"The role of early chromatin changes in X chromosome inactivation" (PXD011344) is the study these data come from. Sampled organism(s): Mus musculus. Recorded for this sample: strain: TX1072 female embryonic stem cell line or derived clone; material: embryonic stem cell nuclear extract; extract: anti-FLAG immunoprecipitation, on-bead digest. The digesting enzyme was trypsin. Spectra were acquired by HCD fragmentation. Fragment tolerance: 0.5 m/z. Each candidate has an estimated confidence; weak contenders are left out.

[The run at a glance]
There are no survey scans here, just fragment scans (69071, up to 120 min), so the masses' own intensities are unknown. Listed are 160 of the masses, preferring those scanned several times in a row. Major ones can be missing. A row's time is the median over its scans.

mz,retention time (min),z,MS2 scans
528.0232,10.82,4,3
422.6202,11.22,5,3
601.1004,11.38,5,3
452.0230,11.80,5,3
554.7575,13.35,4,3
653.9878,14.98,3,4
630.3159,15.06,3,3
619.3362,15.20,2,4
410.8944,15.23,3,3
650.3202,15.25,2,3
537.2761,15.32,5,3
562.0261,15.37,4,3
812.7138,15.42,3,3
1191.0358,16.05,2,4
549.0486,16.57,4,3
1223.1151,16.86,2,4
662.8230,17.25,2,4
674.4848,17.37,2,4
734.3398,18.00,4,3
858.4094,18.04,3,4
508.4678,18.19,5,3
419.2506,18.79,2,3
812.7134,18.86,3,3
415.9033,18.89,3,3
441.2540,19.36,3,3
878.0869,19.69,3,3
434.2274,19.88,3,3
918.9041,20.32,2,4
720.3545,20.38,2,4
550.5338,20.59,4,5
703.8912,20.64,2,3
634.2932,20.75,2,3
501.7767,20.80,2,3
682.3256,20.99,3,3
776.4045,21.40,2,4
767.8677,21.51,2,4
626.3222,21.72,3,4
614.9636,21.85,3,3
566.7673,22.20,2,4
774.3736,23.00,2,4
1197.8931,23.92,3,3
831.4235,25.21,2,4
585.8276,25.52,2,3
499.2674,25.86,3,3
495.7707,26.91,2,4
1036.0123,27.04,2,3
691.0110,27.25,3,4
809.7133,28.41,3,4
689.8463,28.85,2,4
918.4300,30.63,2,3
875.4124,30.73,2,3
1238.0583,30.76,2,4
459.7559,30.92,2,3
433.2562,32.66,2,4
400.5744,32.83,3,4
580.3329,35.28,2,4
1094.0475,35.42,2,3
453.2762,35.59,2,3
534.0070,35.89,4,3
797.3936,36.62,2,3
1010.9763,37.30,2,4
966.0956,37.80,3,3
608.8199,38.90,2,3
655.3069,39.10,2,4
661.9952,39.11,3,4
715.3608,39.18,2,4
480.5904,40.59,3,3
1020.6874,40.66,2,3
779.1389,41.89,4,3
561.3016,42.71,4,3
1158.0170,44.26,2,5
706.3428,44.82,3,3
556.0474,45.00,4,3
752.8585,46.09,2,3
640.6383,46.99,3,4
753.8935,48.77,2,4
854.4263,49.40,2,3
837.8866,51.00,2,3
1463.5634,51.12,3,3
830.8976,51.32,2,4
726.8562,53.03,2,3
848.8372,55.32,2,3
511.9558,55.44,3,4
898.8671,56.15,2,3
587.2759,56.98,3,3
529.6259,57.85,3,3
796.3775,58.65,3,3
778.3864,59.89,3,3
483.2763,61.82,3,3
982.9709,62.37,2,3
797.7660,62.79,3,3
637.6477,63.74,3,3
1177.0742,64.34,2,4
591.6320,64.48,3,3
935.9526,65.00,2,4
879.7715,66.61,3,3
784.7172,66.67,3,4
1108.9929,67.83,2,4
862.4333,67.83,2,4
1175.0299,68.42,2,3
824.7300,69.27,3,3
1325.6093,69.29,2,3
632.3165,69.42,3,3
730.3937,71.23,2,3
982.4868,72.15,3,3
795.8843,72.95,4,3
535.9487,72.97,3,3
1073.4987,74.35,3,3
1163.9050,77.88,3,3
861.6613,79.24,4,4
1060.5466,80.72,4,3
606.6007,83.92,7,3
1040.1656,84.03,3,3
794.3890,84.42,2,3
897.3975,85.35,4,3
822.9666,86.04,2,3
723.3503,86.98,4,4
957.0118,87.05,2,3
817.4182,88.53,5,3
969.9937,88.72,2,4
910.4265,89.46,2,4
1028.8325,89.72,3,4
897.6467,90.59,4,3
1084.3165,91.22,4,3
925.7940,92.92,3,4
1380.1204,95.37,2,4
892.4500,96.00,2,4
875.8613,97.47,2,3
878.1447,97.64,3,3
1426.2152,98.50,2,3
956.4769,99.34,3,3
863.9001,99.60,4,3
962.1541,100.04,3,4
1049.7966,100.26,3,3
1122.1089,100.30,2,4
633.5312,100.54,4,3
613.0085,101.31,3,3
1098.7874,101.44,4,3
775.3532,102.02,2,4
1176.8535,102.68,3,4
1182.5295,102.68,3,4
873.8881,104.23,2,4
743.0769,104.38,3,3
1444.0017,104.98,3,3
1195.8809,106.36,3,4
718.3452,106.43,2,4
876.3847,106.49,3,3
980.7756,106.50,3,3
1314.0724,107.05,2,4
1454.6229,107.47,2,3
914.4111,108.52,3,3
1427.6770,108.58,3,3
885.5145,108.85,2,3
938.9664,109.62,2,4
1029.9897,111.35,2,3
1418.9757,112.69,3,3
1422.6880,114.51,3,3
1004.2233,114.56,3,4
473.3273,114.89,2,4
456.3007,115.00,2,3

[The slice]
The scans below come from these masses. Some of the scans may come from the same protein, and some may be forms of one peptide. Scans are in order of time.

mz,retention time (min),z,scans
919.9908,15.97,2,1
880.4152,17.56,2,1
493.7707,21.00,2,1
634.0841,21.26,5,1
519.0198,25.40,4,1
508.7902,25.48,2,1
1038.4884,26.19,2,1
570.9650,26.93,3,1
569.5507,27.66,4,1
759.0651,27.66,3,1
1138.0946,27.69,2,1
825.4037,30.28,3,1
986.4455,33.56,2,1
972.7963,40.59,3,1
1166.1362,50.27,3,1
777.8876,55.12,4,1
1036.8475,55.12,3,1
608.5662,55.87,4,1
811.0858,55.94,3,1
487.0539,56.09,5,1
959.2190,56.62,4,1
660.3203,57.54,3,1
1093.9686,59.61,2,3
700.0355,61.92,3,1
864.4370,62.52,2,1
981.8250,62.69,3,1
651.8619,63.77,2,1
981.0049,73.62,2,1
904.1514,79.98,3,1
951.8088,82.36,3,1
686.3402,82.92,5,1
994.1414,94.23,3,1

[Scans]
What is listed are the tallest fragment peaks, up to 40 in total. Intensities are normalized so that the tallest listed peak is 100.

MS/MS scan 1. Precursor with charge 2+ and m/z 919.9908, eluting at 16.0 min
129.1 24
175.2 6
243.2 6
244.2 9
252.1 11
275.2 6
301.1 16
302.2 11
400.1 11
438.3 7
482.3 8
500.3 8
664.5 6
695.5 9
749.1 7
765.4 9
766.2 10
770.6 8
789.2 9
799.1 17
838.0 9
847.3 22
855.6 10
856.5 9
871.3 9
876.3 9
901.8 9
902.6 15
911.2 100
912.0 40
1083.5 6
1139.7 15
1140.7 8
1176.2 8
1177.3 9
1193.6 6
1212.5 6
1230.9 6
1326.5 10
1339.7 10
Likeliest peptide: ELKESLSEVEEKYKK - near certain
Source protein: a variant or close relative of Leucine-rich repeat flightless-interacting protein 2 (Lrrfip2, Q91WK0)
Interpreted peaks:
129.1 24 y1-H2O
175.2 6 n/a
243.2 6 b2
244.2 9 n/a
252.1 11 n/a
275.2 6 y2
301.1 16 n/a
302.2 11 n/a
400.1 11 n/a
438.3 7 y3
482.3 8 b4-H2O
500.3 8 b4
664.5 6 n/a
695.5 9 y5
749.1 7 n/a
765.4 9 n/a
766.2 10 n/a
770.6 8 b7-NH3
789.2 9 n/a
799.1 17 y13++
838.0 9 n/a
847.3 22 n/a
855.6 10 y14++
856.5 9 n/a
871.3 9 n/a
876.3 9 n/a
901.8 9 n/a
902.6 15 n/a
911.2 100 precursor-H2O++
912.0 40 n/a
1083.5 6 n/a
1139.7 15 y9
1140.7 8 y9 M+1
1176.2 8 n/a
1177.3 9 n/a
1193.6 6 n/a
1212.5 6 n/a
1230.9 6 n/a
1326.5 10 n/a
1339.7 10 y11

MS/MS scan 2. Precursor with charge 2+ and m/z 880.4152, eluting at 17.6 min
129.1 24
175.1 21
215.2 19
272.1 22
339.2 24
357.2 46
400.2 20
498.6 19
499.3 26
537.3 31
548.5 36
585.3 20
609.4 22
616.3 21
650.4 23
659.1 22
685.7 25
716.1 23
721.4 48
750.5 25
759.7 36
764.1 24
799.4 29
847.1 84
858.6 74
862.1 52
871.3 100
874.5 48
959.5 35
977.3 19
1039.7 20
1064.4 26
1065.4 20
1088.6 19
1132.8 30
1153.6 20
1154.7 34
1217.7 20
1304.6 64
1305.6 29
Likeliest peptide: EINVSEETHAYSQPR - near certain
Source protein: DBF4-type zinc finger-containing protein 2 homolog (Zdbf2, Q5SS00)
Interpreted peaks:
129.1 24 n/a
175.1 21 y1
215.2 19 a2
272.1 22 y2
339.2 24 b3-H2O
357.2 46 b3
400.2 20 y3
498.6 19 n/a
499.3 26 n/a
537.3 31 n/a
548.5 36 n/a
585.3 20 n/a
609.4 22 y10++
616.3 21 n/a
650.4 23 y5
659.1 22 n/a
685.7 25 n/a
716.1 23 n/a
721.4 48 y6
750.5 25 y13-H2O++
759.7 36 y13++
764.1 24 n/a
799.4 29 n/a
847.1 84 n/a
858.6 74 y7
862.1 52 n/a
871.3 100 precursor-H2O++
874.5 48 n/a
959.5 35 y8
977.3 19 n/a
1039.7 20 n/a
1064.4 26 n/a
1065.4 20 n/a
1088.6 19 y9
1132.8 30 n/a
1153.6 20 n/a
1154.7 34 n/a
1217.7 20 y10
1304.6 64 y11
1305.6 29 y11 M+1

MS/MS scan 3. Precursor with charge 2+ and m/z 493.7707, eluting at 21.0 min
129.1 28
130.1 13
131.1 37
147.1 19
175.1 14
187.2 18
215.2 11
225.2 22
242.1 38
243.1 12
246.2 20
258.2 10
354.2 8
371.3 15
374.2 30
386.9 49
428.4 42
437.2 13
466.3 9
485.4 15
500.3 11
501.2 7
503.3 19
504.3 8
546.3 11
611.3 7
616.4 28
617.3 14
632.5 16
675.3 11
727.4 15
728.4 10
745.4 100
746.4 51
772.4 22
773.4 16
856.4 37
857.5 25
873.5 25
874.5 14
Likeliest peptide: LQEEIGAAR - very likely
Source protein: Paralemmin-3 (Palm3, A2TJV2)
Interpreted peaks:
129.1 28 n/a
130.1 13 n/a
131.1 37 n/a
147.1 19 n/a
175.1 14 y1
187.2 18 n/a
215.2 11 n/a
225.2 22 b2-NH3
242.1 38 b2
243.1 12 n/a
246.2 20 y2
258.2 10 n/a
354.2 8 b3-NH3
371.3 15 b3
374.2 30 y4
386.9 49 n/a
428.4 42 y8-H2O++
437.2 13 y8++
466.3 9 n/a
485.4 15 n/a
500.3 11 b4
501.2 7 n/a
503.3 19 n/a
504.3 8 n/a
546.3 11 n/a
611.3 7 n/a
616.4 28 y6
617.3 14 y6 M+1
632.5 16 n/a
675.3 11 n/a
727.4 15 y7-H2O
728.4 10 n/a
745.4 100 y7
746.4 51 y7 M+1
772.4 22 n/a
773.4 16 n/a
856.4 37 y8-NH3
857.5 25 y8-NH3 M+1
873.5 25 y8
874.5 14 y8 M+1

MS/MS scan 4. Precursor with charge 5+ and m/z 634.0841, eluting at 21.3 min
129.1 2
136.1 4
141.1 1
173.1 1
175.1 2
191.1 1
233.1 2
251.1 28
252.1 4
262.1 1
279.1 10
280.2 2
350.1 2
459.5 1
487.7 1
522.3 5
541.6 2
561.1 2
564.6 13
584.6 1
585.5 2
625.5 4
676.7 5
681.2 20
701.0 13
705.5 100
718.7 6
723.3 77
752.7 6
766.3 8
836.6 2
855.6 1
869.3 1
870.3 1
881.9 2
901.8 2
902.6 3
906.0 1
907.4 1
Likeliest peptide: DYAPPPRDYTYRDYSHSSSRDDYPSR - very likely
Source protein: RNA binding motif protein, X-linked-like-1 (Rbmxl1, Q91VM5)
Interpreted peaks:
129.1 2 n/a
136.1 4 Imm-Y
141.1 1 n/a
173.1 1 n/a
175.1 2 y1
191.1 1 n/a
233.1 2 n/a
251.1 28 a2
252.1 4 n/a
262.1 1 n/a
279.1 10 b2
280.2 2 n/a
350.1 2 n/a
459.5 1 n/a
487.7 1 n/a
522.3 5 y4
541.6 2 n/a
561.1 2 n/a
564.6 13 n/a
584.6 1 n/a
585.5 2 y10++
625.5 4 n/a
676.7 5 n/a
681.2 20 n/a
701.0 13 n/a
705.5 100 n/a
718.7 6 n/a
723.3 77 n/a
752.7 6 y18+++
766.3 8 n/a
836.6 2 n/a
855.6 1 n/a
869.3 1 n/a
870.3 1 n/a
881.9 2 n/a
901.8 2 n/a
902.6 3 n/a
906.0 1 n/a
907.4 1 n/a

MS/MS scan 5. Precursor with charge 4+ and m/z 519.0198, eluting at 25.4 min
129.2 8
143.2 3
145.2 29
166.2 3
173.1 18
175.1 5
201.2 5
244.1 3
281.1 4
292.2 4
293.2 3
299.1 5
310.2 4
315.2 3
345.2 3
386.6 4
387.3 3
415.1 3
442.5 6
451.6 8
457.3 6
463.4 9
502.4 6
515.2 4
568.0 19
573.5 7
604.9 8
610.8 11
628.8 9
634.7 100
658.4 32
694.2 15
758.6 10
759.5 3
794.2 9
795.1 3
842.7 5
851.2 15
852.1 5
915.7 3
Likeliest peptide: TAAENAEKIEDELKAERR - near certain
Source protein: Leucine-rich repeat flightless-interacting protein 2 (Lrrfip2, Q91WK0)
Interpreted peaks:
129.2 8 n/a
143.2 3 n/a
145.2 29 a2
166.2 3 y2++
173.1 18 b2
175.1 5 y1
201.2 5 n/a
244.1 3 b3
281.1 4 n/a
292.2 4 n/a
293.2 3 n/a
299.1 5 n/a
310.2 4 n/a
315.2 3 n/a
345.2 3 a4
386.6 4 n/a
387.3 3 n/a
415.1 3 n/a
442.5 6 n/a
451.6 8 y7++
457.3 6 n/a
463.4 9 y11+++
502.4 6 n/a
515.2 4 n/a
568.0 19 y14+++
573.5 7 y9++
604.9 8 y15-H2O+++
610.8 11 y15+++
628.8 9 n/a
634.7 100 y16+++
658.4 32 y17+++
694.2 15 y11++
758.6 10 y12++
759.5 3 n/a
794.2 9 y13++
795.1 3 n/a
842.7 5 n/a
851.2 15 y14++
852.1 5 n/a
915.7 3 y15++

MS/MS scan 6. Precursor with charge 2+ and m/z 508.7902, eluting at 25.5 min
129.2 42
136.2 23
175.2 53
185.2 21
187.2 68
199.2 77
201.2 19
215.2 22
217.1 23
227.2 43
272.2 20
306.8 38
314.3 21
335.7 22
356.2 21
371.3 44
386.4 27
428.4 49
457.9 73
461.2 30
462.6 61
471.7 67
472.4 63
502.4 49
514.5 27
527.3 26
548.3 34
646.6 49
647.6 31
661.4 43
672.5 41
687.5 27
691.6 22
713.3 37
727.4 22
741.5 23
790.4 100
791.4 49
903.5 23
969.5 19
Likeliest peptide: ILELSSQAR - near certain
Source protein: Alpha-catulin (Ctnnal1, O88327)
Interpreted peaks:
129.2 42 n/a
136.2 23 n/a
175.2 53 y1
185.2 21 n/a
187.2 68 n/a
199.2 77 a2
201.2 19 n/a
215.2 22 n/a
217.1 23 n/a
227.2 43 b2
272.2 20 n/a
306.8 38 n/a
314.3 21 n/a
335.7 22 n/a
356.2 21 b3
371.3 44 n/a
386.4 27 n/a
428.4 49 n/a
457.9 73 n/a
461.2 30 y4
462.6 61 n/a
471.7 67 n/a
472.4 63 n/a
502.4 49 n/a
514.5 27 n/a
527.3 26 n/a
548.3 34 y5
646.6 49 n/a
647.6 31 n/a
661.4 43 y6
672.5 41 n/a
687.5 27 n/a
691.6 22 n/a
713.3 37 n/a
727.4 22 n/a
741.5 23 n/a
790.4 100 y7
791.4 49 y7 M+1
903.5 23 y8
969.5 19 n/a

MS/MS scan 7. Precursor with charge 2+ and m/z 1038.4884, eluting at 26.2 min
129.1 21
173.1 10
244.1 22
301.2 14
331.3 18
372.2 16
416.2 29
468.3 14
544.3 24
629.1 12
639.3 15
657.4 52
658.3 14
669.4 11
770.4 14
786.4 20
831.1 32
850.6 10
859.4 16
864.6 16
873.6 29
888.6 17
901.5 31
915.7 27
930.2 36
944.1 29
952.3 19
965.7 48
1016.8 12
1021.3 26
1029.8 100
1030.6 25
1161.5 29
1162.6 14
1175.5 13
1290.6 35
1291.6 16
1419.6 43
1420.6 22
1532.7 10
Likeliest peptide: TAQDKIEEMEMTNSHLAK - near certain
Source protein: Leucine-rich repeat flightless-interacting protein 2 (Lrrfip2, Q91WK0)
Interpreted peaks:
129.1 21 y1-H2O
173.1 10 b2
244.1 22 n/a
301.2 14 b3
331.3 18 y3
372.2 16 n/a
416.2 29 b4
468.3 14 y4
544.3 24 b5
629.1 12 n/a
639.3 15 b6-H2O
657.4 52 b6
658.3 14 b6 M+1
669.4 11 y6
770.4 14 y7
786.4 20 b7
831.1 32 y14++
850.6 10 n/a
859.4 16 n/a
864.6 16 n/a
873.6 29 b15++
888.6 17 y15++
901.5 31 y8
915.7 27 n/a
930.2 36 b16++
944.1 29 n/a
952.3 19 y16++
965.7 48 b17++
1016.8 12 n/a
1021.3 26 n/a
1029.8 100 precursor-H2O++
1030.6 25 n/a
1161.5 29 y10
1162.6 14 y10 M+1
1175.5 13 b10
1290.6 35 y11
1291.6 16 y11 M+1
1419.6 43 y12
1420.6 22 y12 M+1
1532.7 10 y13

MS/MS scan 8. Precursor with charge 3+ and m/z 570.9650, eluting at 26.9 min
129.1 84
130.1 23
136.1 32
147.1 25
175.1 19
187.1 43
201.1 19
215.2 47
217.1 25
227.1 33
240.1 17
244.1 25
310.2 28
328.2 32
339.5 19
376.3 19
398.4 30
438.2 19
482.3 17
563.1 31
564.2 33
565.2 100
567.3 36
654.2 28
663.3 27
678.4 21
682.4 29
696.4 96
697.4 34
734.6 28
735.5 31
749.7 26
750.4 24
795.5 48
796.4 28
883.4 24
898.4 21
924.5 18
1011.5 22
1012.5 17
Compared with scan 1, this peptide measures about 128.09 Da lighter. Shifted by that mass: scan 1's y2 to 147.1 (y1 here), y3 to 310.2 (y2 here), y5 to 567.3 (y4 here), y9 to 1011.5 (y8 here).
Likeliest peptide: ELKESLSEVEEKYK - near certain
Source protein: a variant or close relative of Leucine-rich repeat flightless-interacting protein 2 (Lrrfip2, Q91WK0)
Interpreted peaks:
129.1 84 y1-H2O
130.1 23 n/a
136.1 32 Imm-Y
147.1 25 y1
175.1 19 n/a
187.1 43 n/a
201.1 19 n/a
215.2 47 a2
217.1 25 n/a
227.1 33 n/a
240.1 17 n/a
244.1 25 n/a
310.2 28 y2
328.2 32 n/a
339.5 19 n/a
376.3 19 n/a
398.4 30 y6++
438.2 19 y3
482.3 17 b4-H2O
563.1 31 y9++
564.2 33 n/a
565.2 100 precursor-H2O+++
567.3 36 y4
654.2 28 n/a
663.3 27 n/a
678.4 21 y5-H2O
682.4 29 b6-H2O
696.4 96 y5
697.4 34 y5 M+1
734.6 28 n/a
735.5 31 n/a
749.7 26 n/a
750.4 24 n/a
795.5 48 y6
796.4 28 y6 M+1
883.4 24 n/a
898.4 21 b8-H2O
924.5 18 y7
1011.5 22 y8
1012.5 17 y8 M+1

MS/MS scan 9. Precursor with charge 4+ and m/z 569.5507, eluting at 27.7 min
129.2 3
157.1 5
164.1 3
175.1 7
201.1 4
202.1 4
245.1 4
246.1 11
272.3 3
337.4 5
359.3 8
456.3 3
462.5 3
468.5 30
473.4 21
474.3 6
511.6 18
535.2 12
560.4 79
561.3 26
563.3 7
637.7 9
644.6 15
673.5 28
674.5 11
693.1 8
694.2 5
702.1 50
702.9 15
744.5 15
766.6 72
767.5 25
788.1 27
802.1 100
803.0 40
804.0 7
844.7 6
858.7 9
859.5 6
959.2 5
Likeliest peptide: RTPVKDRFSAEDEALSNIAR - near certain
Source protein: Leucine-rich repeat flightless-interacting protein 2 (Lrrfip2, Q91WK0)
Interpreted peaks:
129.2 3 a1
157.1 5 y1-H2O
164.1 3 n/a
175.1 7 y1
201.1 4 n/a
202.1 4 n/a
245.1 4 n/a
246.1 11 y2
272.3 3 n/a
337.4 5 n/a
359.3 8 y3
456.3 3 y4-NH3
462.5 3 n/a
468.5 30 b12+++
473.4 21 y4
474.3 6 y4 M+1
511.6 18 b13+++
535.2 12 b14+++
560.4 79 y5
561.3 26 y5 M+1
563.3 7 n/a
637.7 9 n/a
644.6 15 b11++
673.5 28 y6
674.5 11 y6 M+1
693.1 8 b12-H2O++
694.2 5 n/a
702.1 50 b12++
702.9 15 n/a
744.5 15 y7
766.6 72 b13++
767.5 25 n/a
788.1 27 n/a
802.1 100 b14++
803.0 40 n/a
804.0 7 n/a
844.7 6 n/a
858.7 9 b15++
859.5 6 n/a
959.2 5 b17++

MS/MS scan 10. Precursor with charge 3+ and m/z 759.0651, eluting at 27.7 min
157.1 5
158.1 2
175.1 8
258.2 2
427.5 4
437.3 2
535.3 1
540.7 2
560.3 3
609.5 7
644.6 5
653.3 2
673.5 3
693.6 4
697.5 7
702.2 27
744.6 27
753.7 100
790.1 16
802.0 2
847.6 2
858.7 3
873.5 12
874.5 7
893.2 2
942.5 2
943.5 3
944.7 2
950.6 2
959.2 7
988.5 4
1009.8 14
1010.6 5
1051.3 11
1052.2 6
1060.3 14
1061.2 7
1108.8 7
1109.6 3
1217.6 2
Same neutral mass as scan 9, at another charge and at about the same time. Shared peaks include scan 9's b12++, b14++, b15++, b17++, y1, y5, y6 and y7.
Likeliest peptide: RTPVKDRFSAEDEALSNIAR - near certain
Source protein: Leucine-rich repeat flightless-interacting protein 2 (Lrrfip2, Q91WK0)
Interpreted peaks:
157.1 5 y1-H2O
158.1 2 n/a
175.1 8 y1
258.2 2 b2
427.5 4 b7++
437.3 2 n/a
535.3 1 n/a
540.7 2 n/a
560.3 3 y5
609.5 7 n/a
644.6 5 b11++
653.3 2 n/a
673.5 3 y6
693.6 4 n/a
697.5 7 b6
702.2 27 b12++
744.6 27 y7
753.7 100 n/a
790.1 16 y14++
802.0 2 b14++
847.6 2 y15++
858.7 3 b15++
873.5 12 y8
874.5 7 y8 M+1
893.2 2 n/a
942.5 2 n/a
943.5 3 n/a
944.7 2 n/a
950.6 2 n/a
959.2 7 b17++
988.5 4 y9
1009.8 14 y18++
1010.6 5 n/a
1051.3 11 b19++ or y19-H2O++
1052.2 6 n/a
1060.3 14 y19++
1061.2 7 n/a
1108.8 7 n/a
1109.6 3 n/a
1217.6 2 n/a

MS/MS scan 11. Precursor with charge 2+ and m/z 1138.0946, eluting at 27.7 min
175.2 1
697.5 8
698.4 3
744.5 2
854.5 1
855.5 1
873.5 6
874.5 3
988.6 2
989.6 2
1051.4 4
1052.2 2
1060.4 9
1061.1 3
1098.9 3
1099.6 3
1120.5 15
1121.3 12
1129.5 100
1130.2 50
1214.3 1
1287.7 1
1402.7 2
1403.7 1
Same neutral mass as scan 10, at another charge and at about the same time. Shared peaks include scan 10's b6, y1, y7, y8, y9 and y19++.
Likeliest peptide: RTPVKDRFSAEDEALSNIAR - very likely
Source protein: Leucine-rich repeat flightless-interacting protein 2 (Lrrfip2, Q91WK0)
Interpreted peaks:
175.2 1 y1
697.5 8 b6
698.4 3 b6 M+1
744.5 2 y7
854.5 1 n/a
855.5 1 y8-H2O
873.5 6 y8
874.5 3 y8 M+1
988.6 2 y9
989.6 2 n/a
1051.4 4 n/a
1052.2 2 n/a
1060.4 9 y19++
1061.1 3 n/a
1098.9 3 n/a
1099.6 3 y10-H2O
1120.5 15 n/a
1121.3 12 n/a
1129.5 100 precursor-H2O++
1130.2 50 n/a
1214.3 1 n/a
1287.7 1 b11
1402.7 2 b12
1403.7 1 b12 M+1

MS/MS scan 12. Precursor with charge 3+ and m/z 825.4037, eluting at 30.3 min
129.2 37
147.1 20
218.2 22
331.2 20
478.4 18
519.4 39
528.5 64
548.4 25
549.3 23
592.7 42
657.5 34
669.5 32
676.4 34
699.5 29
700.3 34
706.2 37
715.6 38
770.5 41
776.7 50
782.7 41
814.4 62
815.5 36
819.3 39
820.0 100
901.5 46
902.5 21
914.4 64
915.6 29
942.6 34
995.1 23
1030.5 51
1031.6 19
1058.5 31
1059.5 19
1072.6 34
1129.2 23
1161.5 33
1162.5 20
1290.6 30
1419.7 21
Against scan 7, the neutral mass is about 398.23 Da heavier. Recurring here: scan 7's y3, y6, y7, y8, y10, y11 and y12. Shifted by that mass, divided by the ion's charge: that scan's b3 to 699.5 (b6 here), b4 to 814.4 (b7 here), b5 to 942.6 (b8 here), b15++ to 1072.6 (b18++ here), b16++ to 1129.2 (b19++ here).
Likeliest peptide: ELRTAQDKIEEMEMTNSHLAK - near certain
Source protein: Leucine-rich repeat flightless-interacting protein 2 (Lrrfip2, Q91WK0)
Interpreted peaks:
129.2 37 y1-H2O
147.1 20 y1
218.2 22 y2
331.2 20 y3
478.4 18 n/a
519.4 39 n/a
528.5 64 b9++
548.4 25 y14-H2O+++
549.3 23 n/a
592.7 42 y15+++ or b10++
657.5 34 b11++
669.5 32 y6
676.4 34 n/a
699.5 29 b6
700.3 34 n/a
706.2 37 n/a
715.6 38 b18+++
770.5 41 y7
776.7 50 b20+++ or y20-H2O+++
782.7 41 y20+++
814.4 62 b7
815.5 36 b7 M+1
819.3 39 n/a
820.0 100 n/a
901.5 46 y8
902.5 21 y8 M+1
914.4 64 n/a
915.6 29 n/a
942.6 34 b8
995.1 23 b17-H2O++
1030.5 51 y9
1031.6 19 y9 M+1
1058.5 31 n/a
1059.5 19 n/a
1072.6 34 b18++
1129.2 23 b19++
1161.5 33 y10
1162.5 20 y10 M+1
1290.6 30 y11
1419.7 21 y12

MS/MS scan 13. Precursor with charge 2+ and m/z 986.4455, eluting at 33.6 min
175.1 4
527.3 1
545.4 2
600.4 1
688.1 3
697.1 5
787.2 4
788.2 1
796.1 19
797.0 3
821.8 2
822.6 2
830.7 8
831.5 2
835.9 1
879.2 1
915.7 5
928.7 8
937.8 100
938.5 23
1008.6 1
Likeliest peptide: no peptide assigned

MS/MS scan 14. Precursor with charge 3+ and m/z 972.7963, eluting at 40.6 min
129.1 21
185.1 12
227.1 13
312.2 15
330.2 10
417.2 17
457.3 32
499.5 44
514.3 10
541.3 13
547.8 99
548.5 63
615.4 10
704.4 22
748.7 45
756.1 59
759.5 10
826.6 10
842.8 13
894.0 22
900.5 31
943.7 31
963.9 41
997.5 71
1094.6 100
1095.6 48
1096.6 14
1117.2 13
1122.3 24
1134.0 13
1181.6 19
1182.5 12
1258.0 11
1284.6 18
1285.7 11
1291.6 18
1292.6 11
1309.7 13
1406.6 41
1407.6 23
Likeliest peptide: VIKEAYSGCSGPVDPECSPPPSTSAPVNK - very likely
Source protein: Actin filament-associated protein 1 (Afap1, Q80YS6)
Interpreted peaks:
129.1 21 y1-H2O
185.1 12 a2
227.1 13 n/a
312.2 15 n/a
330.2 10 n/a
417.2 17 n/a
457.3 32 y4
499.5 44 y10++
514.3 10 n/a
541.3 13 b5
547.8 99 y11++
548.5 63 b11++
615.4 10 y6
704.4 22 b6
748.7 45 n/a
756.1 59 y15++
759.5 10 n/a
826.6 10 n/a
842.8 13 n/a
894.0 22 n/a
900.5 31 y9
943.7 31 n/a
963.9 41 n/a
997.5 71 y10
1094.6 100 y11
1095.6 48 n/a
1096.6 14 n/a
1117.2 13 n/a
1122.3 24 n/a
1134.0 13 n/a
1181.6 19 y12
1182.5 12 y12 M+1
1258.0 11 n/a
1284.6 18 y13
1285.7 11 y13 M+1
1291.6 18 b13
1292.6 11 b13 M+1
1309.7 13 n/a
1406.6 41 b14
1407.6 23 b14 M+1

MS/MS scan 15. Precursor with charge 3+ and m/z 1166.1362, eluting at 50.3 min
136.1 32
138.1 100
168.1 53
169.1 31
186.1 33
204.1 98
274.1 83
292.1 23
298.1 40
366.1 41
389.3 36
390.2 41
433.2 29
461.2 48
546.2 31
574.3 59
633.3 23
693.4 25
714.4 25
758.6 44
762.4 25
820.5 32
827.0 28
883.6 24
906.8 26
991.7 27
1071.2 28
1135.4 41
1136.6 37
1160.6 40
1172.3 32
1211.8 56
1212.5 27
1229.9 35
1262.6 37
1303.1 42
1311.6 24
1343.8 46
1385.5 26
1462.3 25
Likeliest peptide: APEYITSNYDSDAMSSSYESYDEEEEDGKGK - very likely
Source protein: Actin filament-associated protein 1 (Afap1, Q80YS6)
Interpreted peaks:
136.1 32 Imm-Y
138.1 100 n/a
168.1 53 n/a
169.1 31 n/a
186.1 33 y2-H2O
204.1 98 y2
274.1 83 n/a
292.1 23 n/a
298.1 40 b3
366.1 41 n/a
389.3 36 y4
390.2 41 n/a
433.2 29 a4
461.2 48 b4
546.2 31 n/a
574.3 59 b5
633.3 23 y6
693.4 25 y12++
714.4 25 y19+++ or b13++
758.6 44 n/a
762.4 25 y7 or b7
820.5 32 n/a
827.0 28 n/a
883.6 24 n/a
906.8 26 n/a
991.7 27 b18++
1071.2 28 y19++
1135.4 41 y10
1136.6 37 y10 M+1
1160.6 40 n/a
1172.3 32 y21++ or b21-H2O++
1211.8 56 n/a
1212.5 27 n/a
1229.9 35 y22++ or b22-H2O++
1262.6 37 n/a
1303.1 42 n/a
1311.6 24 n/a
1343.8 46 n/a
1385.5 26 y12
1462.3 25 y26++

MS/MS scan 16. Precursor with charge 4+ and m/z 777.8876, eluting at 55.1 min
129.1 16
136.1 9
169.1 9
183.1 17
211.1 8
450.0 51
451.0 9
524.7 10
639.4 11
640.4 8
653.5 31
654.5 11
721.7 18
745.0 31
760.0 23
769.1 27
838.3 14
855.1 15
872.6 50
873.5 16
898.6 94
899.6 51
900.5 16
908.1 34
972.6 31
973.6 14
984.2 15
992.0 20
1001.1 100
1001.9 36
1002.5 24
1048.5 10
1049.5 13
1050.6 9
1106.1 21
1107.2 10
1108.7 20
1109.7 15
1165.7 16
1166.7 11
Likeliest peptide: HRTLENSPISSCDTSDAEGPLPVNSAAVLK - very likely
Source protein: Actin filament-associated protein 1 (Afap1, Q80YS6)
Interpreted peaks:
129.1 16 y1-H2O
136.1 9 n/a
169.1 9 n/a
183.1 17 n/a
211.1 8 n/a
450.0 51 y9++
451.0 9 n/a
524.7 10 b9++
639.4 11 n/a
640.4 8 n/a
653.5 31 n/a
654.5 11 n/a
721.7 18 n/a
745.0 31 n/a
760.0 23 n/a
769.1 27 n/a
838.3 14 b7
855.1 15 n/a
872.6 50 b16++
873.5 16 n/a
898.6 94 y9
899.6 51 y9 M+1
900.5 16 n/a
908.1 34 b17++
972.6 31 b18++
973.6 14 n/a
984.2 15 n/a
992.0 20 b19-H2O++
1001.1 100 b19++
1001.9 36 n/a
1002.5 24 n/a
1048.5 10 b9
1049.5 13 b20++
1050.6 9 n/a
1106.1 21 b21++
1107.2 10 n/a
1108.7 20 y11
1109.7 15 y11 M+1
1165.7 16 y12
1166.7 11 y12 M+1

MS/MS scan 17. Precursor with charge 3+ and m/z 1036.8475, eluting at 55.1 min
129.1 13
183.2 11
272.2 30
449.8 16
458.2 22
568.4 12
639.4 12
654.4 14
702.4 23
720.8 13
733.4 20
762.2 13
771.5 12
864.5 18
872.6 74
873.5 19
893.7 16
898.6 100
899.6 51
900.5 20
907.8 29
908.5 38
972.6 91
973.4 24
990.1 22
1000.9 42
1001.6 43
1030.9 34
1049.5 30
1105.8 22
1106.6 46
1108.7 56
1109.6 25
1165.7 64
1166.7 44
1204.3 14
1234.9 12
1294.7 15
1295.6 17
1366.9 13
Same neutral mass as scan 16, at another charge and at about the same time. The peaks in common include scan 16's b18++, b19++, b20++, b21++, y9, y9++, y11 and y12.
Likeliest peptide: HRTLENSPISSCDTSDAEGPLPVNSAAVLK - very likely
Source protein: Actin filament-associated protein 1 (Afap1, Q80YS6)
Interpreted peaks:
129.1 13 y1-H2O
183.2 11 n/a
272.2 30 n/a
449.8 16 y9++
458.2 22 n/a
568.4 12 b10++
639.4 12 n/a
654.4 14 n/a
702.4 23 y7
720.8 13 b13++
733.4 20 b6-H2O
762.2 13 n/a
771.5 12 b14++
864.5 18 n/a
872.6 74 b16++
873.5 19 n/a
893.7 16 n/a
898.6 100 y9
899.6 51 y9 M+1
900.5 20 n/a
907.8 29 b17++
908.5 38 n/a
972.6 91 b18++
973.4 24 n/a
990.1 22 n/a
1000.9 42 b19++
1001.6 43 n/a
1030.9 34 n/a
1049.5 30 b20++
1105.8 22 b21++
1106.6 46 n/a
1108.7 56 y11
1109.6 25 y11 M+1
1165.7 64 y12
1166.7 44 y12 M+1
1204.3 14 b23++
1234.9 12 n/a
1294.7 15 y13
1295.6 17 b25-H2O++
1366.9 13 b27-H2O++

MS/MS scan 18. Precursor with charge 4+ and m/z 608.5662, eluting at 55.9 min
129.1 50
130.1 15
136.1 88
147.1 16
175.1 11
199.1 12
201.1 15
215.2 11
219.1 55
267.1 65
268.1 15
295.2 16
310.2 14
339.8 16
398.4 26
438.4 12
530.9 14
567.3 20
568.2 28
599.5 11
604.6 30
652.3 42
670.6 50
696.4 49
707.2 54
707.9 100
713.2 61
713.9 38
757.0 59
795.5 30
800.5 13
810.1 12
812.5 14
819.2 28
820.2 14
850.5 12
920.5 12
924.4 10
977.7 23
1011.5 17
Compared with scan 8, the neutral mass is about 720.36 Da heavier. The peaks in common include scan 8's y2, y3, y4, y5, y6, y6++, y7 and y8.
Likeliest peptide: YMQGLKELKESLSEVEEKYK - near certain
Source protein: a variant or close relative of Leucine-rich repeat flightless-interacting protein 2 (Lrrfip2, Q91WK0)
Interpreted peaks:
129.1 50 y1-H2O
130.1 15 n/a
136.1 88 Imm-Y
147.1 16 y1
175.1 11 n/a
199.1 12 n/a
201.1 15 n/a
215.2 11 n/a
219.1 55 n/a
267.1 65 a2
268.1 15 n/a
295.2 16 b2
310.2 14 y2
339.8 16 n/a
398.4 26 y6++
438.4 12 y3
530.9 14 n/a
567.3 20 y4
568.2 28 n/a
599.5 11 n/a
604.6 30 n/a
652.3 42 n/a
670.6 50 y17+++ or y11++
696.4 49 y5
707.2 54 n/a
707.9 100 n/a
713.2 61 y18+++
713.9 38 n/a
757.0 59 y19+++
795.5 30 y6
800.5 13 n/a
810.1 12 b14-H2O++
812.5 14 n/a
819.2 28 b14++
820.2 14 n/a
850.5 12 b7
920.5 12 y15++
924.4 10 y7
977.7 23 n/a
1011.5 17 y8

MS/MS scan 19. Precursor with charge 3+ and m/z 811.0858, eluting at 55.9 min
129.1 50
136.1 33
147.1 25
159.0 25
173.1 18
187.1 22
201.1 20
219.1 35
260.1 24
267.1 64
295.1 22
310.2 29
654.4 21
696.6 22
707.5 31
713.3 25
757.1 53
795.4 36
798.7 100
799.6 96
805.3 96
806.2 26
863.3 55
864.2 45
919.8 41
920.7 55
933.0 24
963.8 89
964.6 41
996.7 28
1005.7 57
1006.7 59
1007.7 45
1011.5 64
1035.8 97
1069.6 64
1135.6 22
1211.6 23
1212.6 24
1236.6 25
The same neutral mass as scan 18, in a different charge state and at about the same time. Recurring here: that scan's b2, y1, y2, y5, y6, y8, y18+++ and y19+++.
Likeliest peptide: YMQGLKELKESLSEVEEKYK - near certain
Source protein: a variant or close relative of Leucine-rich repeat flightless-interacting protein 2 (Lrrfip2, Q91WK0)
Interpreted peaks:
129.1 50 y1-H2O
136.1 33 Imm-Y
147.1 25 y1
159.0 25 n/a
173.1 18 n/a
187.1 22 n/a
201.1 20 n/a
219.1 35 n/a
260.1 24 n/a
267.1 64 a2
295.1 22 b2
310.2 29 y2
654.4 21 b11++
696.6 22 y5
707.5 31 n/a
713.3 25 y18+++
757.1 53 y19+++
795.4 36 y6
798.7 100 n/a
799.6 96 n/a
805.3 96 precursor-H2O+++
806.2 26 n/a
863.3 55 n/a
864.2 45 n/a
919.8 41 y15++
920.7 55 n/a
933.0 24 b16++
963.8 89 n/a
964.6 41 n/a
996.7 28 n/a
1005.7 57 n/a
1006.7 59 n/a
1007.7 45 n/a
1011.5 64 y8
1035.8 97 n/a
1069.6 64 y18++
1135.6 22 n/a
1211.6 23 y10
1212.6 24 n/a
1236.6 25 n/a

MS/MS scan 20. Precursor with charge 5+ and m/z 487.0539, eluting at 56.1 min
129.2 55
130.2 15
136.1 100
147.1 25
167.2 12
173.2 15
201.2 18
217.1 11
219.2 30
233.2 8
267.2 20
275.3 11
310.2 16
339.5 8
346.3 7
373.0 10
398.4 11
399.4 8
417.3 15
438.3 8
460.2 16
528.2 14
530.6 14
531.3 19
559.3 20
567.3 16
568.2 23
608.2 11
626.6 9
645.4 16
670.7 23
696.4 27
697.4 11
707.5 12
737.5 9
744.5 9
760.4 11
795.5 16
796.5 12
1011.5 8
Same neutral mass as scan 19, at another charge and at about the same time. Shared peaks include scan 19's y1, y2, y5, y6 and y8.
Likeliest peptide: YMQGLKELKESLSEVEEKYK - very likely
Source protein: a variant or close relative of Leucine-rich repeat flightless-interacting protein 2 (Lrrfip2, Q91WK0)
Interpreted peaks:
129.2 55 y1-H2O
130.2 15 n/a
136.1 100 Imm-Y
147.1 25 y1
167.2 12 n/a
173.2 15 n/a
201.2 18 n/a
217.1 11 n/a
219.2 30 n/a
233.2 8 n/a
267.2 20 a2
275.3 11 n/a
310.2 16 y2
339.5 8 n/a
346.3 7 n/a
373.0 10 n/a
398.4 11 y6++
399.4 8 n/a
417.3 15 n/a
438.3 8 y3
460.2 16 n/a
528.2 14 y13+++
530.6 14 n/a
531.3 19 n/a
559.3 20 n/a
567.3 16 y4
568.2 23 n/a
608.2 11 n/a
626.6 9 n/a
645.4 16 b11-H2O++ or y16-H2O+++
670.7 23 y17+++ or y11++
696.4 27 y5
697.4 11 y5 M+1
707.5 12 n/a
737.5 9 n/a
744.5 9 n/a
760.4 11 n/a
795.5 16 y6
796.5 12 n/a
1011.5 8 y8

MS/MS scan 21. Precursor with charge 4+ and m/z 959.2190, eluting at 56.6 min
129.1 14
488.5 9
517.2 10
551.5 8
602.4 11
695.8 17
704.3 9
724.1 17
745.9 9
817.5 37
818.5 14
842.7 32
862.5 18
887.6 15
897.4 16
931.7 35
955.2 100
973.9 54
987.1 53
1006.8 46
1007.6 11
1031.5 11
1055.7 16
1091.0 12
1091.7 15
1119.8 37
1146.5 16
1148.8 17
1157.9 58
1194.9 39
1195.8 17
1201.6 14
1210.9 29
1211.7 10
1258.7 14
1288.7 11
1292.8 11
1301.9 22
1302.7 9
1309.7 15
Likeliest peptide: RAVSTSPYLGSLSNGYAHPSGTALHYDDVPCVNGSLK - very likely
Source protein: Actin filament-associated protein 1 (Afap1, Q80YS6)
Interpreted peaks:
129.1 14 a1 or y1-H2O
488.5 9 b9++
517.2 10 n/a
551.5 8 n/a
602.4 11 b6
695.8 17 n/a
704.3 9 y20+++
724.1 17 y13++
745.9 9 b15++
817.5 37 y8
818.5 14 y8 M+1
842.7 32 b25+++
862.5 18 b8
887.6 15 n/a
897.4 16 n/a
931.7 35 b18++
955.2 100 n/a
973.9 54 b28+++
987.1 53 y19++
1006.8 46 b29+++
1007.6 11 n/a
1031.5 11 y10
1055.7 16 y20++
1091.0 12 y21++
1091.7 15 n/a
1119.8 37 b11
1146.5 16 y11
1148.8 17 n/a
1157.9 58 n/a
1194.9 39 b24++
1195.8 17 n/a
1201.6 14 n/a
1210.9 29 n/a
1211.7 10 n/a
1258.7 14 n/a
1288.7 11 n/a
1292.8 11 y25-H2O++ or y12-NH3
1301.9 22 y25++
1302.7 9 n/a
1309.7 15 y12

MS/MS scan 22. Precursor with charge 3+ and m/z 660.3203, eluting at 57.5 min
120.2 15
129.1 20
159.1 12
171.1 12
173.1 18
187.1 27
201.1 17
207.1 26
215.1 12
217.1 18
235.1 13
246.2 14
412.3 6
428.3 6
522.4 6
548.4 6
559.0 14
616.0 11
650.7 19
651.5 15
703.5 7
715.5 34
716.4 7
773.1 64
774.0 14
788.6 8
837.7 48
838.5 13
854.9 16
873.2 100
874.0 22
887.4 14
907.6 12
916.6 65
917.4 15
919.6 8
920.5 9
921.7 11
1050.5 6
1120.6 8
Likeliest peptide: FSAEDEALSNIAREAEAR - very likely
Source protein: Leucine-rich repeat flightless-interacting protein 2 (Lrrfip2, Q91WK0)
Interpreted peaks:
120.2 15 Imm-F
129.1 20 n/a
159.1 12 n/a
171.1 12 n/a
173.1 18 n/a
187.1 27 n/a
201.1 17 n/a
207.1 26 a2
215.1 12 n/a
217.1 18 b2-H2O
235.1 13 b2
246.2 14 y2
412.3 6 n/a
428.3 6 y4-H2O
522.4 6 a5
548.4 6 n/a
559.0 14 y10++
616.0 11 n/a
650.7 19 y12++
651.5 15 n/a
703.5 7 n/a
715.5 34 y13++
716.4 7 n/a
773.1 64 y14++
774.0 14 n/a
788.6 8 n/a
837.7 48 y15++
838.5 13 n/a
854.9 16 n/a
873.2 100 y16++
874.0 22 n/a
887.4 14 n/a
907.6 12 y17-H2O++
916.6 65 y17++
917.4 15 n/a
919.6 8 n/a
920.5 9 n/a
921.7 11 n/a
1050.5 6 n/a
1120.6 8 n/a

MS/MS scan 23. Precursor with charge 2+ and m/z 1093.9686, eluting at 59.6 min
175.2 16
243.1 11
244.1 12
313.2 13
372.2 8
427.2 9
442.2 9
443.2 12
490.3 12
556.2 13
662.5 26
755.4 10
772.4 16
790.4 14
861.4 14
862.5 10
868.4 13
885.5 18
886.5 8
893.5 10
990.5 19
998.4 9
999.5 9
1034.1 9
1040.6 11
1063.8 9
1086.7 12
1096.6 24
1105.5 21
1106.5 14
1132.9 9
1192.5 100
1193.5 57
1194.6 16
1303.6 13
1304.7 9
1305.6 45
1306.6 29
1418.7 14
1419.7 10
Likeliest peptide: DDGYSTKDSYSSRDYPSSR at M+1 - likely
Source protein: RNA binding motif protein, X-linked-like-1 (Rbmxl1, Q91VM5), if the peptide is right
Interpreted peaks:
175.2 16 y1
243.1 11 n/a
244.1 12 y2-H2O
313.2 13 n/a
372.2 8 n/a
427.2 9 n/a
442.2 9 n/a
443.2 12 n/a
490.3 12 n/a
556.2 13 n/a
662.5 26 n/a
755.4 10 n/a
772.4 16 n/a
790.4 14 n/a
861.4 14 n/a
862.5 10 n/a
868.4 13 y15++
885.5 18 n/a
886.5 8 n/a
893.5 10 n/a
990.5 19 n/a
998.4 9 n/a
999.5 9 n/a
1034.1 9 n/a
1040.6 11 n/a
1063.8 9 n/a
1086.7 12 n/a
1096.6 24 n/a
1105.5 21 n/a
1106.5 14 n/a
1132.9 9 n/a
1192.5 100 n/a
1193.5 57 n/a
1194.6 16 n/a
1303.6 13 n/a
1304.7 9 n/a
1305.6 45 n/a
1306.6 29 n/a
1418.7 14 n/a
1419.7 10 n/a

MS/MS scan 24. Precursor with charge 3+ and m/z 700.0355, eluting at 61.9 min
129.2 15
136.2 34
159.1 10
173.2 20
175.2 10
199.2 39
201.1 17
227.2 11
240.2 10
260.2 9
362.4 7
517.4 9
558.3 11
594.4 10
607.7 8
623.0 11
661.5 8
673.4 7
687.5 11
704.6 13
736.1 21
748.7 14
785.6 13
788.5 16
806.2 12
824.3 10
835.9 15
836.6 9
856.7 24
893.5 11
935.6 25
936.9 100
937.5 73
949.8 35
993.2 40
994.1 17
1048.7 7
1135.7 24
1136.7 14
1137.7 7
Likeliest peptide: LSGETDSSSVSIFTGIKELK - near certain
Source protein: Alpha-catulin (Ctnnal1, O88327)
Interpreted peaks:
129.2 15 y1-H2O
136.2 34 n/a
159.1 10 n/a
173.2 20 a2
175.2 10 n/a
199.2 39 n/a
201.1 17 b2
227.2 11 n/a
240.2 10 b3-H2O
260.2 9 y2
362.4 7 n/a
517.4 9 y4
558.3 11 n/a
594.4 10 n/a
607.7 8 n/a
623.0 11 n/a
661.5 8 y12++
673.4 7 b7-NH3
687.5 11 y6
704.6 13 n/a
736.1 21 n/a
748.7 14 y14++
785.6 13 n/a
788.5 16 y7
806.2 12 y15++
824.3 10 n/a
835.9 15 n/a
836.6 9 n/a
856.7 24 y16++
893.5 11 n/a
935.6 25 y8
936.9 100 n/a
937.5 73 n/a
949.8 35 y18++
993.2 40 y19++
994.1 17 n/a
1048.7 7 y9
1135.7 24 y10
1136.7 14 y10 M+1
1137.7 7 n/a

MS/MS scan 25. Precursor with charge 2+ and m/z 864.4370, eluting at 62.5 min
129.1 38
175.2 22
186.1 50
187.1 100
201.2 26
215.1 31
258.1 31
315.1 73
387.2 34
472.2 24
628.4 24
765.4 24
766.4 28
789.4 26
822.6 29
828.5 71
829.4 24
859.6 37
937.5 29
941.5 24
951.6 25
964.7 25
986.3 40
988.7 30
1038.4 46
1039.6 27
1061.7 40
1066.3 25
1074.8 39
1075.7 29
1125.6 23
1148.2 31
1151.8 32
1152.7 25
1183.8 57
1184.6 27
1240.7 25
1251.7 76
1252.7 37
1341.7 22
Likeliest peptide: LSGETDSSSVSIFTGIK - very likely
Source protein: Alpha-catulin (Ctnnal1, O88327)
Interpreted peaks:
129.1 38 y1-H2O
175.2 22 n/a
186.1 50 n/a
187.1 100 n/a
201.2 26 b2
215.1 31 n/a
258.1 31 b3
315.1 73 n/a
387.2 34 b4
472.2 24 n/a
628.4 24 n/a
765.4 24 y7
766.4 28 n/a
789.4 26 n/a
822.6 29 n/a
828.5 71 n/a
829.4 24 n/a
859.6 37 n/a
937.5 29 n/a
941.5 24 n/a
951.6 25 y9
964.7 25 n/a
986.3 40 n/a
988.7 30 n/a
1038.4 46 y10
1039.6 27 y10 M+1
1061.7 40 n/a
1066.3 25 n/a
1074.8 39 n/a
1075.7 29 n/a
1125.6 23 y11
1148.2 31 n/a
1151.8 32 n/a
1152.7 25 n/a
1183.8 57 n/a
1184.6 27 n/a
1240.7 25 y12
1251.7 76 n/a
1252.7 37 n/a
1341.7 22 y13

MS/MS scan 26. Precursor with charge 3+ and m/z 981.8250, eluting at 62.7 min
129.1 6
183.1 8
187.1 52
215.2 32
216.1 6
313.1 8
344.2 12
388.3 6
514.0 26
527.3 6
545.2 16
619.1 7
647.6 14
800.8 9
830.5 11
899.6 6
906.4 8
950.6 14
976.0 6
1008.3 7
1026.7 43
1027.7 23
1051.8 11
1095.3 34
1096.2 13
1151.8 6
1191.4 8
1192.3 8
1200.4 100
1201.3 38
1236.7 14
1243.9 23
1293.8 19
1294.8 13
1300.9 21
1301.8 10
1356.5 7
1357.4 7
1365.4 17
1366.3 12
Likeliest peptide: TLENSPISSCDTSDAEGPLPVNSAAVLKK - very likely
Source protein: Actin filament-associated protein 1 (Afap1, Q80YS6)
Interpreted peaks:
129.1 6 y1-H2O
183.1 8 n/a
187.1 52 a2
215.2 32 b2
216.1 6 n/a
313.1 8 n/a
344.2 12 b3
388.3 6 y3
514.0 26 y10++
527.3 6 b5-H2O
545.2 16 b5
619.1 7 y12++
647.6 14 y13++
800.8 9 y24+++
830.5 11 y8
899.6 6 n/a
906.4 8 n/a
950.6 14 b19-H2O++
976.0 6 precursor-H2O+++
1008.3 7 n/a
1026.7 43 y10
1027.7 23 y10 M+1
1051.8 11 y21++
1095.3 34 y22++
1096.2 13 n/a
1151.8 6 y23++
1191.4 8 n/a
1192.3 8 n/a
1200.4 100 y24++
1201.3 38 n/a
1236.7 14 y12
1243.9 23 y25++
1293.8 19 y13
1294.8 13 y13 M+1
1300.9 21 y26++
1301.8 10 n/a
1356.5 7 n/a
1357.4 7 n/a
1365.4 17 y27++
1366.3 12 n/a

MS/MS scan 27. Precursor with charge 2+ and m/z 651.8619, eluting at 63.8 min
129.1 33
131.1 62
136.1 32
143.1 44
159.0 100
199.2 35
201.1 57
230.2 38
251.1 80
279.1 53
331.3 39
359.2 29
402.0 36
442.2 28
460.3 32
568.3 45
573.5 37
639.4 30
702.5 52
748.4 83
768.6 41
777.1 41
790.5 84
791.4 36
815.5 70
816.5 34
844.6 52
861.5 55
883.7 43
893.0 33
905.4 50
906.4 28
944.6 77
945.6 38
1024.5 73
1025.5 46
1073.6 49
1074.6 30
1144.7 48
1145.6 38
Likeliest peptide: SAAEELELTVLK - near certain
Source protein: Alpha-catulin (Ctnnal1, O88327)
Interpreted peaks:
129.1 33 y1-H2O
131.1 62 a2
136.1 32 n/a
143.1 44 n/a
159.0 100 b2
199.2 35 n/a
201.1 57 n/a
230.2 38 b3
251.1 80 n/a
279.1 53 n/a
331.3 39 n/a
359.2 29 b4
402.0 36 n/a
442.2 28 n/a
460.3 32 y4
568.3 45 n/a
573.5 37 y5
639.4 30 n/a
702.5 52 y6
748.4 83 n/a
768.6 41 n/a
777.1 41 n/a
790.5 84 n/a
791.4 36 n/a
815.5 70 y7
816.5 34 y7 M+1
844.6 52 n/a
861.5 55 n/a
883.7 43 n/a
893.0 33 n/a
905.4 50 n/a
906.4 28 n/a
944.6 77 y8
945.6 38 y8 M+1
1024.5 73 n/a
1025.5 46 n/a
1073.6 49 y9
1074.6 30 y9 M+1
1144.7 48 y10
1145.6 38 y10 M+1

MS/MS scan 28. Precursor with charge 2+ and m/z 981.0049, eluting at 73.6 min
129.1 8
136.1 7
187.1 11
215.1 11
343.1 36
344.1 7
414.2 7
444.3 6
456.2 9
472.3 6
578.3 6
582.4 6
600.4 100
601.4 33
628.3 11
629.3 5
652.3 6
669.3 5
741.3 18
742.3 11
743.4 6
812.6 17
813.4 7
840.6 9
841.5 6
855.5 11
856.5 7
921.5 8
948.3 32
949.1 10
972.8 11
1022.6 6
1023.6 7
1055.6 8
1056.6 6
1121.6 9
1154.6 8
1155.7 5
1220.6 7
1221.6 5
Likeliest peptide: DVQIGDIVTVGEC[Dioxidation]RPLSK - very likely
Source protein: Small ribosomal subunit protein uS17 (Rps11, P62281)
Interpreted peaks:
129.1 8 y1-H2O
136.1 7 n/a
187.1 11 a2
215.1 11 b2
343.1 36 b3
344.1 7 n/a
414.2 7 n/a
444.3 6 y4
456.2 9 b4
472.3 6 n/a
578.3 6 n/a
582.4 6 y5-H2O
600.4 100 y5
601.4 33 y5 M+1
628.3 11 b6
629.3 5 b6 M+1
652.3 6 n/a
669.3 5 n/a
741.3 18 b7
742.3 11 b7 M+1
743.4 6 n/a
812.6 17 n/a
813.4 7 n/a
840.6 9 b8
841.5 6 n/a
855.5 11 b16-H2O++
856.5 7 n/a
921.5 8 y8
948.3 32 n/a
949.1 10 n/a
972.8 11 n/a
1022.6 6 b10-H2O
1023.6 7 b10-NH3
1055.6 8 n/a
1056.6 6 n/a
1121.6 9 y10
1154.6 8 n/a
1155.7 5 n/a
1220.6 7 y11
1221.6 5 y11 M+1

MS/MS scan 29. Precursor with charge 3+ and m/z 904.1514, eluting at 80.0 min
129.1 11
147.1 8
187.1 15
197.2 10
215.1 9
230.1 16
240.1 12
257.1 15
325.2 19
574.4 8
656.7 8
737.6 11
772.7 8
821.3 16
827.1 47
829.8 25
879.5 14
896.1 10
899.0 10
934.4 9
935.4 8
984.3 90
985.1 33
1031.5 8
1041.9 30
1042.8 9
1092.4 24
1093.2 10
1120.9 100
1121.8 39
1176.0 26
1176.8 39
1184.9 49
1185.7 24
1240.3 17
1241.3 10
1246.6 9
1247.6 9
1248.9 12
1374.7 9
Likeliest peptide: ITQQGTDPLVLAVQSKEQAEQWLK - near certain
Source protein: Actin filament-associated protein 1 (Afap1, Q80YS6)
Interpreted peaks:
129.1 11 y1-H2O
147.1 8 y1
187.1 15 a2
197.2 10 b2-H2O
215.1 9 b2
230.1 16 n/a
240.1 12 n/a
257.1 15 n/a
325.2 19 b3-H2O
574.4 8 y4
656.7 8 y17+++
737.6 11 y12++
772.7 8 y13++
821.3 16 n/a
827.1 47 n/a
829.8 25 y14++
879.5 14 n/a
896.1 10 b17-H2O++
899.0 10 n/a
934.4 9 n/a
935.4 8 n/a
984.3 90 y17++
985.1 33 n/a
1031.5 8 y8
1041.9 30 y18++
1042.8 9 n/a
1092.4 24 y19++
1093.2 10 n/a
1120.9 100 y20++
1121.8 39 n/a
1176.0 26 n/a
1176.8 39 n/a
1184.9 49 y21++
1185.7 24 n/a
1240.3 17 n/a
1241.3 10 n/a
1246.6 9 y10
1247.6 9 n/a
1248.9 12 y22++
1374.7 9 y11

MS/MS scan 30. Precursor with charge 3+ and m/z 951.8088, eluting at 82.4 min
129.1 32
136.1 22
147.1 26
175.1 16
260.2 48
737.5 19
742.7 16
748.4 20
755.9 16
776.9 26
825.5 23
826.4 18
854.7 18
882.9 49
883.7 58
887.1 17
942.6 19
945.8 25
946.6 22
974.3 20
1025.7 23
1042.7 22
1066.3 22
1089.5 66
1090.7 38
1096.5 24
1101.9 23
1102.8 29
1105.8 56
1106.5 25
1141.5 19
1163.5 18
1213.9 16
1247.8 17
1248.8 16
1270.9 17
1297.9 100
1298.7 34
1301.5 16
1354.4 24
Likeliest peptide: RGSGDTSSLIDPDTSLSELRDIYDLK - very likely
Source protein: a variant or close relative of Leucine-rich repeat flightless-interacting protein 2 (Lrrfip2, Q91WK0)
Interpreted peaks:
129.1 32 a1 or y1-H2O
136.1 22 Imm-Y
147.1 26 y1
175.1 16 n/a
260.2 48 y2
737.5 19 n/a
742.7 16 n/a
748.4 20 b8 or y6-H2O
755.9 16 n/a
776.9 26 y13++
825.5 23 y14-H2O++
826.4 18 n/a
854.7 18 n/a
882.9 49 y15++
883.7 58 n/a
887.1 17 n/a
942.6 19 n/a
945.8 25 precursor-H2O+++
946.6 22 n/a
974.3 20 n/a
1025.7 23 n/a
1042.7 22 n/a
1066.3 22 n/a
1089.5 66 b11
1090.7 38 n/a
1096.5 24 n/a
1101.9 23 b21++
1102.8 29 n/a
1105.8 56 n/a
1106.5 25 n/a
1141.5 19 n/a
1163.5 18 n/a
1213.9 16 n/a
1247.8 17 n/a
1248.8 16 n/a
1270.9 17 n/a
1297.9 100 b24++
1298.7 34 n/a
1301.5 16 b13
1354.4 24 b25++

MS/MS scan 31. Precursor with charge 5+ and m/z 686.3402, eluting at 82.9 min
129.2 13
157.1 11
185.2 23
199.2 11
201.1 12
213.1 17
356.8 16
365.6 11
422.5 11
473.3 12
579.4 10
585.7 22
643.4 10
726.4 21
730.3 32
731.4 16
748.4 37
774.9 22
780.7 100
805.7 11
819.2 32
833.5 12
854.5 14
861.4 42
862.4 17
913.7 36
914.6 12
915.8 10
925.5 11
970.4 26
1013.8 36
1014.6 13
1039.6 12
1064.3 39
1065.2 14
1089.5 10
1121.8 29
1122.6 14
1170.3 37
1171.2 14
Likeliest peptide: RGSGDTSSLIDPDTSLSELRESLSEVEEKYK - very likely
Source protein: Leucine-rich repeat flightless-interacting protein 2 (Lrrfip2, Q91WK0)
Interpreted peaks:
129.2 13 a1 or y1-H2O
157.1 11 n/a
185.2 23 n/a
199.2 11 n/a
201.1 12 n/a
213.1 17 n/a
356.8 16 n/a
365.6 11 n/a
422.5 11 n/a
473.3 12 b5
579.4 10 n/a
585.7 22 n/a
643.4 10 b7-H2O
726.4 21 n/a
730.3 32 b8-H2O
731.4 16 b8-H2O M+1
748.4 37 b8 or y19+++
774.9 22 n/a
780.7 100 y20+++
805.7 11 y13++
819.2 32 y21+++
833.5 12 a9
854.5 14 n/a
861.4 42 b9
862.4 17 b9 M+1
913.7 36 y15++
914.6 12 n/a
915.8 10 n/a
925.5 11 n/a
970.4 26 y16++
1013.8 36 y17++
1014.6 13 n/a
1039.6 12 n/a
1064.3 39 y18++
1065.2 14 n/a
1089.5 10 b11
1121.8 29 y19++
1122.6 14 n/a
1170.3 37 y20++
1171.2 14 n/a

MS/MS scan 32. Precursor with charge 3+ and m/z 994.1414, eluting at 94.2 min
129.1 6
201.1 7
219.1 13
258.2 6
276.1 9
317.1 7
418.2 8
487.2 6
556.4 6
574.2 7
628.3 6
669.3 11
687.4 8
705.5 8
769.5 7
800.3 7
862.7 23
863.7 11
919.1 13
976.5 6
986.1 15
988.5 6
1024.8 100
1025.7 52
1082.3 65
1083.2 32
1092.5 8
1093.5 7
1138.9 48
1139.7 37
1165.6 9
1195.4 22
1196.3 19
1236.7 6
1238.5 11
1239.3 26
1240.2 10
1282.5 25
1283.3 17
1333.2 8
Likeliest peptide: GSGDTSSLIDPDTSLSELRESLSEVEEK - very likely
Source protein: Leucine-rich repeat flightless-interacting protein 2 (Lrrfip2, Q91WK0)
Interpreted peaks:
129.1 6 y1-H2O
201.1 7 n/a
219.1 13 n/a
258.2 6 y2-H2O
276.1 9 y2
317.1 7 b4
418.2 8 b5
487.2 6 n/a
556.4 6 n/a
574.2 7 b7-H2O
628.3 6 n/a
669.3 11 n/a
687.4 8 b8-H2O
705.5 8 b8
769.5 7 n/a
800.3 7 b9-H2O
862.7 23 n/a
863.7 11 n/a
919.1 13 n/a
976.5 6 y17++
986.1 15 n/a
988.5 6 precursor-H2O+++
1024.8 100 y18++
1025.7 52 n/a
1082.3 65 y19++
1083.2 32 n/a
1092.5 8 n/a
1093.5 7 n/a
1138.9 48 y20++
1139.7 37 n/a
1165.6 9 b23-H2O++
1195.4 22 y21++
1196.3 19 n/a
1236.7 6 n/a
1238.5 11 y22++
1239.3 26 b24++
1240.2 10 n/a
1282.5 25 y23++
1283.3 17 n/a
1333.2 8 n/a

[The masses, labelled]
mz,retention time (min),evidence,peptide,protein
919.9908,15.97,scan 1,ELKESLSEVEEKYKK,a variant or close relative of Lrrfip2
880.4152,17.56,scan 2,EINVSEETHAYSQPR,Zdbf2
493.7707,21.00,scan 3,LQEEIGAAR,Palm3
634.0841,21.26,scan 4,DYAPPPRDYTYRDYSHSSSRDDYPSR,Rbmxl1
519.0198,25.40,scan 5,TAAENAEKIEDELKAERR,Lrrfip2
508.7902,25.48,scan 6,ILELSSQAR,Ctnnal1
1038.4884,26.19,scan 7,TAQDKIEEMEMTNSHLAK,Lrrfip2
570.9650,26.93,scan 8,ELKESLSEVEEKYK,a variant or close relative of Lrrfip2
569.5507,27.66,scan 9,RTPVKDRFSAEDEALSNIAR,Lrrfip2
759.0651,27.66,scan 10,RTPVKDRFSAEDEALSNIAR,Lrrfip2
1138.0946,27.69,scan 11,RTPVKDRFSAEDEALSNIAR,Lrrfip2
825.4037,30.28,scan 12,ELRTAQDKIEEMEMTNSHLAK,Lrrfip2
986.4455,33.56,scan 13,unknown,-
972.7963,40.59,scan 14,VIKEAYSGCSGPVDPECSPPPSTSAPVNK,Afap1
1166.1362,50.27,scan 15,APEYITSNYDSDAMSSSYESYDEEEEDGKGK,Afap1
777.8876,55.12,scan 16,HRTLENSPISSCDTSDAEGPLPVNSAAVLK,Afap1
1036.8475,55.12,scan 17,HRTLENSPISSCDTSDAEGPLPVNSAAVLK,Afap1
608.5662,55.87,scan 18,YMQGLKELKESLSEVEEKYK,a variant or close relative of Lrrfip2
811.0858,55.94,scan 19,YMQGLKELKESLSEVEEKYK,a variant or close relative of Lrrfip2
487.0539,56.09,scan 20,YMQGLKELKESLSEVEEKYK,a variant or close relative of Lrrfip2
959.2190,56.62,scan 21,RAVSTSPYLGSLSNGYAHPSGTALHYDDVPCVNGSLK,Afap1
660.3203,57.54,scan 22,FSAEDEALSNIAREAEAR,Lrrfip2
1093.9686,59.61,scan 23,DDGYSTKDSYSSRDYPSSR at M+1 (uncertain),"Rbmxl1, if the peptide is right"
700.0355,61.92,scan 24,LSGETDSSSVSIFTGIKELK,Ctnnal1
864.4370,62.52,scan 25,LSGETDSSSVSIFTGIK,Ctnnal1
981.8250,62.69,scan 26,TLENSPISSCDTSDAEGPLPVNSAAVLKK,Afap1
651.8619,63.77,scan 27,SAAEELELTVLK,Ctnnal1
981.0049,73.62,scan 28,DVQIGDIVTVGEC[Dioxidation]RPLSK,Rps11
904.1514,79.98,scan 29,ITQQGTDPLVLAVQSKEQAEQWLK,Afap1
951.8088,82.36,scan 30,RGSGDTSSLIDPDTSLSELRDIYDLK,a variant or close relative of Lrrfip2
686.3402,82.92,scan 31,RGSGDTSSLIDPDTSLSELRESLSEVEEKYK,Lrrfip2
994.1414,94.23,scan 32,GSGDTSSLIDPDTSLSELRESLSEVEEK,Lrrfip2

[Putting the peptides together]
- Scans 1, 5, 7, 8, 9, 10, 11, 12, 18, 19, 20, 22, 30, 31 and 32: 11 peptides of Leucine-rich repeat flightless-interacting protein 2 (Lrrfip2, Q91WK0) or of its close relatives.
- Scans 6, 24, 25 and 27: 4 peptides of Alpha-catulin (Ctnnal1, O88327). These scans cover residues 280-299, 345-353 and 373-384 of its 731 residues.
- Scans 14, 15, 16, 17, 21, 26 and 29: 6 peptides of Actin filament-associated protein 1 (Afap1, Q80YS6). These scans cover residues 104-134, 218-270, 477-513 and 674-704 of its 731 residues.